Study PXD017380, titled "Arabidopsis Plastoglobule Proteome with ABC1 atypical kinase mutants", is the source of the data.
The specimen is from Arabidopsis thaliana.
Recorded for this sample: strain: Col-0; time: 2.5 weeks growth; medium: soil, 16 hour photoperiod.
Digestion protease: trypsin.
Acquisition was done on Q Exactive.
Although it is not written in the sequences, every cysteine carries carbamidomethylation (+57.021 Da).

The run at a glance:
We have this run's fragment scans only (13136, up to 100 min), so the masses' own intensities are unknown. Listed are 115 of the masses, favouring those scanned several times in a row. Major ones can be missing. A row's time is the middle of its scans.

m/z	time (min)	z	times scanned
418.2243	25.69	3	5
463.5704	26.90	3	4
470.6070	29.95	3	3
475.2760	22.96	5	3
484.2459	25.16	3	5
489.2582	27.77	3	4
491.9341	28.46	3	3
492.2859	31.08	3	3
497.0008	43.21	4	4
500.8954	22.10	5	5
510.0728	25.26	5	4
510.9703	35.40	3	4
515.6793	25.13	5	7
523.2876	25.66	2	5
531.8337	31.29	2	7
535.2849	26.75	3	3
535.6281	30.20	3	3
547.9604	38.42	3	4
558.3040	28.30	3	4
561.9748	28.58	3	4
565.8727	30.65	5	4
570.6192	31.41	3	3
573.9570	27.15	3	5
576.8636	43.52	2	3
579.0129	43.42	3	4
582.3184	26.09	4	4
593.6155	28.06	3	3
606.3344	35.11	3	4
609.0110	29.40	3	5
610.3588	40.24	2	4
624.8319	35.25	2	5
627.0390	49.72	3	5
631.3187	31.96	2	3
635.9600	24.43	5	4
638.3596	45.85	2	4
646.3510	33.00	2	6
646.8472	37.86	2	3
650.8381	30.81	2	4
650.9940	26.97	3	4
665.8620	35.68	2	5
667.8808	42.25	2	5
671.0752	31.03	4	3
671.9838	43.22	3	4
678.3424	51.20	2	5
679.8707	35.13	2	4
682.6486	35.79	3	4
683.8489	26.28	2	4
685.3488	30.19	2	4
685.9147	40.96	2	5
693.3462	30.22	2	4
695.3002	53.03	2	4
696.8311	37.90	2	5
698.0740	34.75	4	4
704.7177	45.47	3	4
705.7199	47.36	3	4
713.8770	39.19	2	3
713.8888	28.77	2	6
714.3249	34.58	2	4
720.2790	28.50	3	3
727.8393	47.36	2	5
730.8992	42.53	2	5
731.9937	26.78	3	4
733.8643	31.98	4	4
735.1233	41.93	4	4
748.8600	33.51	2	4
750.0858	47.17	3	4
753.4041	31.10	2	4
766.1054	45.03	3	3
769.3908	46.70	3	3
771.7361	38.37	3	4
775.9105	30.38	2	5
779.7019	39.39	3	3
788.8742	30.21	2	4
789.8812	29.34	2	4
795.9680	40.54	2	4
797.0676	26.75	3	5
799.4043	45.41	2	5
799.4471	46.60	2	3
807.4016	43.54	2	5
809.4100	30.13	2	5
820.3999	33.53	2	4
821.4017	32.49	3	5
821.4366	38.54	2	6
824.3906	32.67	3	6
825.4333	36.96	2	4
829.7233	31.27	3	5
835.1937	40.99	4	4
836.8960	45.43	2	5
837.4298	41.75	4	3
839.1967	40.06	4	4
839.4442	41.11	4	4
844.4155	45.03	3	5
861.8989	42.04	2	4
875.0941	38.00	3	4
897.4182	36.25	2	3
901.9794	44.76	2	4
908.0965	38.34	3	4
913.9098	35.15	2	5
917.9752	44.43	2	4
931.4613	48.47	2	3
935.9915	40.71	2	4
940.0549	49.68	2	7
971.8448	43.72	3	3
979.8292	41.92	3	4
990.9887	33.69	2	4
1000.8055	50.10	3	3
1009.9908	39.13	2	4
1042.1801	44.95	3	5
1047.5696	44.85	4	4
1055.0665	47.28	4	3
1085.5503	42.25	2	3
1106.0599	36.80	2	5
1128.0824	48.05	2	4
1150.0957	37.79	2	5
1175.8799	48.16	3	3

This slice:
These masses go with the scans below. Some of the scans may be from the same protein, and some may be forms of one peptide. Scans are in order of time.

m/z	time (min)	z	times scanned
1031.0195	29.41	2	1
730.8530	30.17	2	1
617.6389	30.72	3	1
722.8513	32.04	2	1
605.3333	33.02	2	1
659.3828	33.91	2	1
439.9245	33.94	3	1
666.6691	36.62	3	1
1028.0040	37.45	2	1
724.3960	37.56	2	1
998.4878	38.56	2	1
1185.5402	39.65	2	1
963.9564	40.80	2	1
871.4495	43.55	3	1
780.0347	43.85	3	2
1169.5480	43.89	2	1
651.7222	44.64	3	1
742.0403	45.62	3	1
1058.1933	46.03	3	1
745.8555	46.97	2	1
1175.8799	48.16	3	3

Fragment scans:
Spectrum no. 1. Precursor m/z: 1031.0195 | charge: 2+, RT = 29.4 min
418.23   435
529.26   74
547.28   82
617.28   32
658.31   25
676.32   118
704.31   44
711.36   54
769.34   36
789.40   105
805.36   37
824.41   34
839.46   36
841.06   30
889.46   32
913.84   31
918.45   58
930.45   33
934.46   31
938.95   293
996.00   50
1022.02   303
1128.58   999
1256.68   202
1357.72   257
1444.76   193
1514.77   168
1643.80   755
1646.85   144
Possible identities: {"ALTESDSTKPLEIEEPSSK": "confident, 99%"}
Peak annotations: 418.23 -> y4 | 529.26 -> y5-H2O | 547.28 -> y5 | 617.28 -> b6 | 658.31 -> y6-H2O | 676.32 -> y6 | 704.31 -> b7 | 789.40 -> y7 | 805.36 -> b8 | 918.45 -> y8 | 930.45 -> y17-NH3++ | 938.95 -> y17++ | 1022.02 -> precursor-H2O++ | 1128.58 -> y10 | 1256.68 -> y11 | 1357.72 -> y12 | 1444.76 -> y13 | 1514.77 -> b14 | 1643.80 -> b15

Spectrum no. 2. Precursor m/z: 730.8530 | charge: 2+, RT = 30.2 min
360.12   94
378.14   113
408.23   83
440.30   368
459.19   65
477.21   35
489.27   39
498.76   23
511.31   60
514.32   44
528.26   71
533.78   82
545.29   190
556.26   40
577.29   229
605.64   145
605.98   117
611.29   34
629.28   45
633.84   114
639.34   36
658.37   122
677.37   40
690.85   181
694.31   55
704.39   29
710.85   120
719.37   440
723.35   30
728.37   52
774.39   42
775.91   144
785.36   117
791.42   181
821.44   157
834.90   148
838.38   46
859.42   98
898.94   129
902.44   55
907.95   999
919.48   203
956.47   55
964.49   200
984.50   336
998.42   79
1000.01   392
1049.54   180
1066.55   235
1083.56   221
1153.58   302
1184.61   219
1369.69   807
Possible identities: {"M(ox)ETVYYIHNFK": "confident, 99%"}
Peak annotations: 360.12 -> b3-H2O | 378.14 -> b3 | 408.23 -> y3 | 459.19 -> b4-H2O | 477.21 -> b4 | 528.26 -> y4-NH3 | 533.78 -> y8-NH3++ | 545.29 -> y4 | 658.37 -> y5 | 821.44 -> y6 | 984.50 -> y7 | 1066.55 -> y8-NH3 | 1083.56 -> y8 | 1184.61 -> y9

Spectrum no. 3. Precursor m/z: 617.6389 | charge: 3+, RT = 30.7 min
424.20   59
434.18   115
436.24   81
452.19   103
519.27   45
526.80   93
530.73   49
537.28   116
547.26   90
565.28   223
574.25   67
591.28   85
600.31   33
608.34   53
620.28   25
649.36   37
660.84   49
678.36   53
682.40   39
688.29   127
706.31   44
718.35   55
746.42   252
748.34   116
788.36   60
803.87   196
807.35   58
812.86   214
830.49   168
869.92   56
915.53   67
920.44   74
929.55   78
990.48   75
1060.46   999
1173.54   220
Possible identities: {"LIEGAGHLPQEDW(diox)PEK": "possible, 40%"}
Peak annotations: 530.73 -> y8++ | 574.25 -> y4-NH3 | 591.28 -> y4 | 678.36 -> b7 | 688.29 -> y5-H2O | 706.31 -> y5 | 748.34 -> y13++ | 788.36 -> b14++ | 803.87 -> y14-H2O++ | 812.86 -> y14++ | 1060.46 -> y8 | 1173.54 -> y9

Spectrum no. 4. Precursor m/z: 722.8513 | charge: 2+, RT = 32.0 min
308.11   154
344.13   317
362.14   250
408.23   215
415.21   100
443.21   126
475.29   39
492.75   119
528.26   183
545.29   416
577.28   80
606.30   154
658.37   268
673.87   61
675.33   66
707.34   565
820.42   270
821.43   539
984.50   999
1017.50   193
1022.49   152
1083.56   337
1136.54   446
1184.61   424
Relative to scan 2, this peptide measures about 16.00 Da lighter. Recurring here: that scan's y3, y4, y5, y6, y7, y8 and y9. Moved by the same mass: that scan's b3 to 362.14.
Possible identities: {"METVYYIHNFK": "confident, 99%"}
Peak annotations: 344.13 -> b3-H2O | 362.14 -> b3 | 408.23 -> y3 | 492.75 -> y7++ | 528.26 -> y4-NH3 | 545.29 -> y4 | 577.28 -> internal YYIH | 658.37 -> y5 | 821.43 -> y6 | 984.50 -> y7 | 1083.56 -> y8 | 1184.61 -> y9

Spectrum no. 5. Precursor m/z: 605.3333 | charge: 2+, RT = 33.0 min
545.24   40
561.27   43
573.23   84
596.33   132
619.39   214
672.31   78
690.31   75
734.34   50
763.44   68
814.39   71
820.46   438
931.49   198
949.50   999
Possible identities: {"FIEGGSPYVLK": "probable, 90%"}
Peak annotations: 596.33 -> precursor-H2O++ | 619.39 -> y5 | 763.44 -> y7 | 820.46 -> y8 | 931.49 -> y9-H2O | 949.50 -> y9

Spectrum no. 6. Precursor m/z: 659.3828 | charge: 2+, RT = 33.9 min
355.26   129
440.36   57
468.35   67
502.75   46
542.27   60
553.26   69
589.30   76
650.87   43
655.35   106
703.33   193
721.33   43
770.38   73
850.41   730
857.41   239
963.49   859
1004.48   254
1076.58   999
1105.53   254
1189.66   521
Possible identities: {"KLIIFNGELDR": "confident, 99%"}
Peak annotations: 440.36 -> a4 | 468.35 -> b4 | 589.30 -> y5 | 650.87 -> precursor-NH3++ | 703.33 -> y6 | 850.41 -> y7 | 963.49 -> y8 | 1076.58 -> y9 | 1189.66 -> y10

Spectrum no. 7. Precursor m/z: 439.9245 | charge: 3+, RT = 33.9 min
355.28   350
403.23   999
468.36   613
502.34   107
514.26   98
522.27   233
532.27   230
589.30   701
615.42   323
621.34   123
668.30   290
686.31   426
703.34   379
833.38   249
The same neutral mass as scan 6, in a different charge state and at about the same time. The peaks in common include that scan's b4, y5 and y6.
Possible identities: {"KLIIFNGELDR": "confident, 99%"}
Peak annotations: 403.23 -> y3 | 468.36 -> b4 | 514.26 -> y4-H2O | 532.27 -> y4 | 589.30 -> y5 | 615.42 -> b5 | 686.31 -> y6-NH3 | 703.34 -> y6 | 833.38 -> y7-NH3

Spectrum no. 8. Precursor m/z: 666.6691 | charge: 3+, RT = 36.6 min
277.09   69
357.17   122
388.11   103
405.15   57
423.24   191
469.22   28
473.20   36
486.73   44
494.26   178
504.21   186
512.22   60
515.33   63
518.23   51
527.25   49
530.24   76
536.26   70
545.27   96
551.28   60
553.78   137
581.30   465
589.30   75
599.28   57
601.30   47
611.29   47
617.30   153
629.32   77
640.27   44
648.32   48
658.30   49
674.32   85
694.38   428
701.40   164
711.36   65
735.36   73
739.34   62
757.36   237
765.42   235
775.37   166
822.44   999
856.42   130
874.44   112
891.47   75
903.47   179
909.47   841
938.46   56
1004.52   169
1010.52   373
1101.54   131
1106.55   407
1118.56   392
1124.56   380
Possible identities: {"VQEM(ox)IGTVNTSGALSAFEK": "confident, 99%"}
Peak annotations: 405.15 -> internal QEM(ox) | 494.26 -> y4 | 504.21 -> b4 | 518.23 -> internal QEM(ox)I | 553.78 -> y11-H2O++ | 581.30 -> y5 | 589.30 -> a5 | 599.28 -> b5-H2O | 617.30 -> b5 | 674.32 -> b6 | 694.38 -> y6 | 757.36 -> b7-H2O | 765.42 -> y7 | 775.37 -> b7 | 822.44 -> y8 | 856.42 -> b8-H2O | 874.44 -> b8 | 891.47 -> y9-H2O | 909.47 -> y9 | 1010.52 -> y10 | 1106.55 -> y11-H2O | 1124.56 -> y11

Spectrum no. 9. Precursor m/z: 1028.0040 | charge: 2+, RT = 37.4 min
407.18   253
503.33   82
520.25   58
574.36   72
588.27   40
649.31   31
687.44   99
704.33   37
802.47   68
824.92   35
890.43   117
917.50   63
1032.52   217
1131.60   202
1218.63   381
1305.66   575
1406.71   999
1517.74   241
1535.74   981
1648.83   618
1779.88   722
Possible identities: {"FQMLETSSVDDDLADLKK": "confident, 99%"}
Peak annotations: 407.18 -> b3 | 520.25 -> b4 | 574.36 -> y5 | 649.31 -> b5 | 687.44 -> y6 | 802.47 -> y7 | 824.92 -> y15++ | 890.43 -> y16++ | 917.50 -> y8 | 1032.52 -> y9 | 1131.60 -> y10 | 1218.63 -> y11 | 1305.66 -> y12 | 1406.71 -> y13 | 1517.74 -> y14-H2O | 1535.74 -> y14 | 1648.83 -> y15 | 1779.88 -> y16

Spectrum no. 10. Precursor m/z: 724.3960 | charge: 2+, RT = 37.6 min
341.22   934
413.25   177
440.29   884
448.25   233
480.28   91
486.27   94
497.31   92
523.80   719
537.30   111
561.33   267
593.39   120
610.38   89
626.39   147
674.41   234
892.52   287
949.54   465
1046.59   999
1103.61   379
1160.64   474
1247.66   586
Possible identities: {"LSSGGPGFALLETAK": "confident, 99%"}
Peak annotations: 448.25 -> y4 | 523.80 -> y10++ | 561.33 -> y5 | 674.41 -> y6 | 892.52 -> y8 | 949.54 -> y9 | 1046.59 -> y10 | 1103.61 -> y11 | 1160.64 -> y12 | 1247.66 -> y13

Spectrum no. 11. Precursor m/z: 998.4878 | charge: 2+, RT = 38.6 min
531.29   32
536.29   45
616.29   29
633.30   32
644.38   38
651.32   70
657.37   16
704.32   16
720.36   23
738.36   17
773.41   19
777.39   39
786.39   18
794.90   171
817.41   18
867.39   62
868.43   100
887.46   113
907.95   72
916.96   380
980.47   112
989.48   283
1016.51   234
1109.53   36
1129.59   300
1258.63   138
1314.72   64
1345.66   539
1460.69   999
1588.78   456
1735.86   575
Possible identities: {"YPFKDSEIENELNELR": "confident, 99%"}
Peak annotations: 531.29 -> y4 | 536.29 -> b4 | 633.30 -> b5-H2O | 644.38 -> y5 | 651.32 -> b5 | 704.32 -> internal PFKDSE | 738.36 -> b6 | 773.41 -> y6 | 786.39 -> y13-NH3++ | 794.90 -> y13++ | 867.39 -> b7 | 868.43 -> y14++ | 887.46 -> y7 | 907.95 -> y15-H2O++ | 916.96 -> y15++ | 980.47 -> b8 | 989.48 -> precursor-H2O++ | 1016.51 -> y8 | 1109.53 -> b9 | 1129.59 -> y9 | 1258.63 -> y10 | 1345.66 -> y11 | 1460.69 -> y12 | 1588.78 -> y13 | 1735.86 -> y14

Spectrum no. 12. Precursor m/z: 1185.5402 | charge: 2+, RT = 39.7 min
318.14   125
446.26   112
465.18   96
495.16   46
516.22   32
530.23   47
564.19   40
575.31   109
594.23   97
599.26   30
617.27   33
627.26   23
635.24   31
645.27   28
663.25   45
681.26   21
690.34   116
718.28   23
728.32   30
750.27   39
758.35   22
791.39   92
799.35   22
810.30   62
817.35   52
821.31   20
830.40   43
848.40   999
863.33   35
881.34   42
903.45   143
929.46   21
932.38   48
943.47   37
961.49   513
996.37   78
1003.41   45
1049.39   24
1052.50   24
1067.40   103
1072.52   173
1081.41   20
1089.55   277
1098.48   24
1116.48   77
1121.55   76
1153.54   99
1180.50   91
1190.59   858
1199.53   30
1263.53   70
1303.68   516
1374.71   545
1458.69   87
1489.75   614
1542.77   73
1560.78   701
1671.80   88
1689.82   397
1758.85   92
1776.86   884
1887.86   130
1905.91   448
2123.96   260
Possible identities: {"VM(ox)AM(ox)ESEADALTQIGTDELEGK": "confident, 99%"}
Peak annotations: 318.14 -> b3 | 446.26 -> y4 | 465.18 -> b4 | 495.16 -> internal M(ox)AM(ox)E | 530.23 -> b5-CH4SO | 575.31 -> y5 | 594.23 -> b5 | 663.25 -> b6-H2O | 681.26 -> b6 | 690.34 -> y6 | 791.39 -> y7 | 810.30 -> b7 | 817.35 -> b8-CH4SO | 830.40 -> y8-H2O | 848.40 -> y8 | 863.33 -> b8-H2O | 881.34 -> b8 | 932.38 -> b9-CH4SO | 943.47 -> y9-H2O | 961.49 -> y9 | 996.37 -> b9 | 1003.41 -> b10-CH4SO | 1049.39 -> b10-H2O | 1067.40 -> b10 | 1072.52 -> y10-NH3 | 1089.55 -> y10 | 1153.54 -> precursor-CH4SO++ | 1180.50 -> b11 | 1190.59 -> y11 | 1263.53 -> b12-H2O | 1303.68 -> y12 | 1374.71 -> y13 | 1458.69 -> b14-CH4SO | 1489.75 -> y14 | 1542.77 -> y15-H2O | 1560.78 -> y15 | 1671.80 -> y16-H2O | 1689.82 -> y16 | 1758.85 -> y17-H2O | 1776.86 -> y17 | 1905.91 -> y18 | 2123.96 -> y20

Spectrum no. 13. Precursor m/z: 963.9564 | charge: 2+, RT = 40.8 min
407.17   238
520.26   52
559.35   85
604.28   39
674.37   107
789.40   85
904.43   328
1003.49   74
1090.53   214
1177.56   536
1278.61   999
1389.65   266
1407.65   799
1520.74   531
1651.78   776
Compared with scan 9, this peptide measures about 128.10 Da lighter. The peaks in common include scan 9's b4. Shifted by that mass: that scan's y6 to 559.35 (y5 here), y7 to 674.37 (y6 here), y8 to 789.40 (y7 here), y9 to 904.43 (y8 here), y10 to 1003.49 (y9 here).
Possible identities: {"FQMLETSSVDDDLADLK": "confident, 99%"}
Peak annotations: 520.26 -> b4 | 559.35 -> y5 | 674.37 -> y6 | 789.40 -> y7 | 904.43 -> y8 | 1003.49 -> y9 | 1090.53 -> y10 | 1177.56 -> y11 | 1278.61 -> y12 | 1389.65 -> y13-H2O | 1407.65 -> y13 | 1520.74 -> y14 | 1651.78 -> y15

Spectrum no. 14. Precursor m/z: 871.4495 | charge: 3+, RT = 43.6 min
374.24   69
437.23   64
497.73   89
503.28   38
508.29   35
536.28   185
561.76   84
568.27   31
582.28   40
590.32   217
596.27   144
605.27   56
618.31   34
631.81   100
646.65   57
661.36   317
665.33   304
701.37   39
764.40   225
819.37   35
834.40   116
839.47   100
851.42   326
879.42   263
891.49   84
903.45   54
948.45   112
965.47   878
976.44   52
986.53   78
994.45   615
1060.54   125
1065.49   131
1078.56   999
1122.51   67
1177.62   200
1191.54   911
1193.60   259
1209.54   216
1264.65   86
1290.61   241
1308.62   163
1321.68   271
Possible identities: {"LLPPGGQVEVDDAGSVINW(kyn)ASENLK": "probable, 90%"}
Peak annotations: 374.24 -> y3 | 503.28 -> y4 | 536.28 -> internal PPGGQV | 568.27 -> internal PGGQVE | 590.32 -> y5 | 661.36 -> y6 | 834.40 -> y7-NH3 | 851.42 -> y7 | 891.49 -> b9 | 948.45 -> y8-NH3 | 965.47 -> y8 | 1060.54 -> y9-H2O | 1078.56 -> y9 | 1177.62 -> y10 | 1193.60 -> y23++ | 1264.65 -> y11 | 1321.68 -> y12

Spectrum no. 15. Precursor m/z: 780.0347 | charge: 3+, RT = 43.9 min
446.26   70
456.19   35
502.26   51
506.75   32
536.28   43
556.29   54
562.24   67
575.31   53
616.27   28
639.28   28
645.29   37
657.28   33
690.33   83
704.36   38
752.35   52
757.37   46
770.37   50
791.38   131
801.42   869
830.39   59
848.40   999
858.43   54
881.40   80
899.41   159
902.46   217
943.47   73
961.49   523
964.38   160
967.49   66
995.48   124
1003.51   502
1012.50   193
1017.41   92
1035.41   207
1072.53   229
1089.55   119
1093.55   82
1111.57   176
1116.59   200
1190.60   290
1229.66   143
Compared with scan 12, this peptide measures about 31.98 Da lighter. The peaks in common include scan 12's y4, y5, y6, y7, y8, y9, y10 and y11. Moved by the same mass: scan 12's b5 to 562.24, b9 to 964.38, b10 to 1035.41.
Possible identities: {"VMAMESEADALTQIGTDELEGK": "confident, 99%"}
Peak annotations: 446.26 -> y4 | 536.28 -> y10-H2O++ | 562.24 -> b5 | 575.31 -> y5 | 690.33 -> y6 | 791.38 -> y7 | 830.39 -> y8-H2O | 848.40 -> y8 | 943.47 -> y9-H2O | 961.49 -> y9 | 964.38 -> b9 | 1017.41 -> b10-H2O | 1035.41 -> b10 | 1072.53 -> y10-NH3 | 1089.55 -> y10 | 1190.60 -> y11

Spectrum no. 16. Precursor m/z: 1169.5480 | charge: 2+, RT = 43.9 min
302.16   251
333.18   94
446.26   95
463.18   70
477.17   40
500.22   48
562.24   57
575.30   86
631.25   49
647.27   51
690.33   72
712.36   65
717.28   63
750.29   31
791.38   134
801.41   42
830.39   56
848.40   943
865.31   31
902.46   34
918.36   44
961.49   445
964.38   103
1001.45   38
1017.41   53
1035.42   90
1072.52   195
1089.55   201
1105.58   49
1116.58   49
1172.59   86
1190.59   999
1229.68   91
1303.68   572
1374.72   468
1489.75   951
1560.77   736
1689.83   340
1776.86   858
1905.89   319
Same neutral mass as scan 15, in a different charge state and at about the same time. The peaks in common include scan 15's y4, y5, y6, y7, y8, y9, y10 and y11.
Possible identities: {"VMAMESEADALTQIGTDELEGK": "confident, 99%"}
Peak annotations: 302.16 -> b3 | 333.18 -> y3 | 446.26 -> y4 | 477.17 -> internal MESE | 562.24 -> b5 | 575.30 -> y5 | 631.25 -> b6-H2O | 690.33 -> y6 | 791.38 -> y7 | 830.39 -> y8-H2O | 848.40 -> y8 | 961.49 -> y9 | 964.38 -> b9 | 1017.41 -> b10-H2O | 1035.42 -> b10 | 1072.52 -> y10-NH3 | 1089.55 -> y10 | 1172.59 -> y11-H2O | 1190.59 -> y11 | 1303.68 -> y12 | 1374.72 -> y13 | 1489.75 -> y14 | 1560.77 -> y15 | 1689.83 -> y16 | 1776.86 -> y17 | 1905.89 -> y18

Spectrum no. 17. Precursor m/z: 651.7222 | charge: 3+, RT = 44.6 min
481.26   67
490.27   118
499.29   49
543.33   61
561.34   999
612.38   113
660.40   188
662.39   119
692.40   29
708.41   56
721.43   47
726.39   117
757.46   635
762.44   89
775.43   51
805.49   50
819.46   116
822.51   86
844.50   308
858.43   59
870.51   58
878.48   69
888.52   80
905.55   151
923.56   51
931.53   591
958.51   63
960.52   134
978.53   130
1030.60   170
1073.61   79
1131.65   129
Possible identities: {"LAILNSPLTVSSPVPGLFK": "probable, 90%"}
Peak annotations: 561.34 -> y5 | 612.38 -> b6 | 660.40 -> y6 | 662.39 -> y13-H2O++ | 692.40 -> b7-NH3 | 757.46 -> y7 | 805.49 -> b8-NH3 | 819.46 -> y16-H2O++ | 822.51 -> b8 | 844.50 -> y8 | 905.55 -> b9-H2O | 923.56 -> b9 | 931.53 -> y9 | 1030.60 -> y10 | 1131.65 -> y11

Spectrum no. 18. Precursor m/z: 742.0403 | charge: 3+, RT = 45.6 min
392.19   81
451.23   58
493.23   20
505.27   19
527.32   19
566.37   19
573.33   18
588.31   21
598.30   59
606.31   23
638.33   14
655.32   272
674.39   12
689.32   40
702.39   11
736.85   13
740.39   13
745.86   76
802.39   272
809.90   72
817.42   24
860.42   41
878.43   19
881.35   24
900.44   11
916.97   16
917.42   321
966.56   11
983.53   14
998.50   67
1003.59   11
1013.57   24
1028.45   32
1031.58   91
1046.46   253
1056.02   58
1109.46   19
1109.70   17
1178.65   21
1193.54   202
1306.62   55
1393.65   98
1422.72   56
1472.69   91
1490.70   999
Possible identities: {"LDYLTKPSLFEDFGFFER": "confident, 99%"}
Peak annotations: 451.23 -> y3 | 493.23 -> internal DYLT | 505.27 -> b4 | 588.31 -> b5-H2O | 598.30 -> y4 | 606.31 -> b5 | 655.32 -> y5 | 689.32 -> internal PSLFED | 736.85 -> y12-H2O++ | 745.86 -> y12++ | 802.39 -> y6 | 809.90 -> y13++ | 860.42 -> y14++ | 878.43 -> b15-H2O++ | 916.97 -> y15++ | 917.42 -> y7 | 998.50 -> y16++ | 1003.59 -> a9 | 1013.57 -> b9-H2O | 1028.45 -> y8-H2O | 1031.58 -> b9 | 1046.46 -> y8 | 1056.02 -> y17++ | 1178.65 -> b10 | 1193.54 -> y9 | 1306.62 -> y10 | 1393.65 -> y11 | 1422.72 -> b12 | 1472.69 -> y12-H2O | 1490.70 -> y12

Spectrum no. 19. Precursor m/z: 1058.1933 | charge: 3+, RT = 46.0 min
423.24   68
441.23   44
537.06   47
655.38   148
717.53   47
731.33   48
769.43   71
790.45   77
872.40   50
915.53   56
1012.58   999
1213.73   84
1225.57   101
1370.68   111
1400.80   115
Possible identities: {"AINEDSELEATEMPEITSSIPFLPNVTPK": "possible, 60%"}
Peak annotations: 655.38 -> y6 | 872.40 -> b8 | 915.53 -> y8 | 1012.58 -> y9 | 1400.80 -> y13

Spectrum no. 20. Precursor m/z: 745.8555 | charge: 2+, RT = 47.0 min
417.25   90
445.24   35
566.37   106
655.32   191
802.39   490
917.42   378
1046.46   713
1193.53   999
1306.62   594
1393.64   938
Against scan 18, this peptide measures about 733.40 Da lighter. Recurring here: scan 18's y5, y6, y7, y8, y9, y10 and y11. Moved by the same mass: scan 18's b10 to 445.24 (b4 here).
Possible identities: {"PSLFEDFGFFER": "confident, 99%"}
Peak annotations: 417.25 -> a4 | 445.24 -> b4 | 655.32 -> y5 | 802.39 -> y6 | 917.42 -> y7 | 1046.46 -> y8 | 1193.53 -> y9 | 1306.62 -> y10 | 1393.64 -> y11

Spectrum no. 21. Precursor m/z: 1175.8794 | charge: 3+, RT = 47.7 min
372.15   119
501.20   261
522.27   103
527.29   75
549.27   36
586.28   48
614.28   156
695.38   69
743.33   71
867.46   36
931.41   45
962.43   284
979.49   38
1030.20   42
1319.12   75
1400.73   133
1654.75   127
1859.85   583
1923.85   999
Possible identities: {"(pyro)-QLM(ox)EIEFPTSGLASVPGDGEGATEMTESINM(ox)IR": "likely, 70%", "(pyro)-QLM(ox)EIEFPTSGLASVPGDGEGATEM(ox)TESINMIR": "unlikely, 20%"}
Peak annotations for the leading candidate: 372.15 -> b3 | 501.20 -> b4 | 527.29 -> internal PTSGLA | 614.28 -> b5 | 743.33 -> b6 | 962.43 -> y18++ | 979.49 -> y8 | 1654.75 -> y15 | 1859.85 -> y18-CH4SO | 1923.85 -> y18

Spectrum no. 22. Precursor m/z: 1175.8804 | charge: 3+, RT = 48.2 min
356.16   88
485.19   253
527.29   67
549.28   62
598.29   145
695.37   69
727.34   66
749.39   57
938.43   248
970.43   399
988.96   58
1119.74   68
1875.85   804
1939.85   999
Possible identities: {"(pyro)-QLMEIEFPTSGLASVPGDGEGATEM(ox)TESINM(ox)IR": "possible, 60%"}
Peak annotations: 549.28 -> y4 | 598.29 -> b5 | 727.34 -> b6 | 749.39 -> y6 | 970.43 -> y18++ | 1875.85 -> y18-CH4SO | 1939.85 -> y18

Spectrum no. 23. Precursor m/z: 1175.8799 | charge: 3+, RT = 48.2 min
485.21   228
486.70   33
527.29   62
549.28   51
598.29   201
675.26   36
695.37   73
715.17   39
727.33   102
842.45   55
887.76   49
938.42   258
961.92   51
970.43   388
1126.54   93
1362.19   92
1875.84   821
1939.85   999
Possible identities: {"(pyro)-QLMEIEFPTSGLASVPGDGEGATEM(ox)TESINM(ox)IR": "possible, 60%"}
Peak annotations: 485.21 -> b4 | 527.29 -> internal PTSGLA | 549.28 -> y4 | 598.29 -> b5 | 727.33 -> b6 | 938.42 -> y18-CH4SO++ | 961.92 -> y18-NH3++ | 970.43 -> y18++ | 1126.54 -> y9 | 1875.84 -> y18-CH4SO | 1939.85 -> y18

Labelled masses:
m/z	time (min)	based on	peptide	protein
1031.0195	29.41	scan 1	ALTESDSTKPLEIEEPSSK	hypothetical protein (A0A178UAG3)
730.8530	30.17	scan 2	M(ox)ETVYYIHNFK	hypothetical protein (A0A178UIU7)
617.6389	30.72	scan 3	LIEGAGHLPQEDW(diox)PEK (only a guess)	hypothetical protein (A0A178W824), if the peptide is right
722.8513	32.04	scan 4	METVYYIHNFK	hypothetical protein (A0A178UIU7)
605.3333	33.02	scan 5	FIEGGSPYVLK	hypothetical protein (A0A178W824)
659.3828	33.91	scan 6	KLIIFNGELDR	hypothetical protein (A0A178UIU7)
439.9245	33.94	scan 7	KLIIFNGELDR	hypothetical protein (A0A178UIU7)
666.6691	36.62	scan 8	VQEM(ox)IGTVNTSGALSAFEK	VIPP1
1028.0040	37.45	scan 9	FQMLETSSVDDDLADLKK	VIPP1
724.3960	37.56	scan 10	LSSGGPGFALLETAK	hypothetical protein (A0A178W824)
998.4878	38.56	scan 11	YPFKDSEIENELNELR	VIPP1
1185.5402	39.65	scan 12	VM(ox)AM(ox)ESEADALTQIGTDELEGK	VIPP1
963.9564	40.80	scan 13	FQMLETSSVDDDLADLK	VIPP1
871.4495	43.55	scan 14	LLPPGGQVEVDDAGSVINW(kyn)ASENLK	CLH1
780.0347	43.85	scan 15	VMAMESEADALTQIGTDELEGK	VIPP1
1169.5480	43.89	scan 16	VMAMESEADALTQIGTDELEGK	VIPP1
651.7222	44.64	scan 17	LAILNSPLTVSSPVPGLFK	hypothetical protein (A0A178W824)
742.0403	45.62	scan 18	LDYLTKPSLFEDFGFFER	hypothetical protein (A0A178UIU7)
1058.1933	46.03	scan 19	AINEDSELEATEMPEITSSIPFLPNVTPK (uncertain)	ORLIKE, if the peptide is right
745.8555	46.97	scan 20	PSLFEDFGFFER	hypothetical protein (A0A178UIU7)
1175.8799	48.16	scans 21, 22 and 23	(pyro)-QLM(ox)EIEFPTSGLASVPGDGEGATEMTESINM(ox)IR (site uncertain)	hypothetical protein (A0A178UIU7)

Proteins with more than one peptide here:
- Scans 2, 4, 6, 7, 18, 20 and 21: 5 peptides of hypothetical protein (At5g48790, A0A178UIU7). These scans cover residues 91-123, 163-180, 223-233 and 258-268 of its 316 residues. Scans 22 and 23 may belong here too.
- Scans 5, 10 and 17: 3 peptides of hypothetical protein (At1g52510, A0A178W824). These scans cover residues 226-244, 265-275 and 287-301 of its 380 residues. Scan 3 may belong here too.
- Scans 8, 9, 11, 12, 13, 15 and 16: 5 peptides of Membrane-associated protein VIPP1, chloroplastic (VIPP1, O80796). These scans cover residues 223-241, 246-285 and 309-324 of its 330 residues.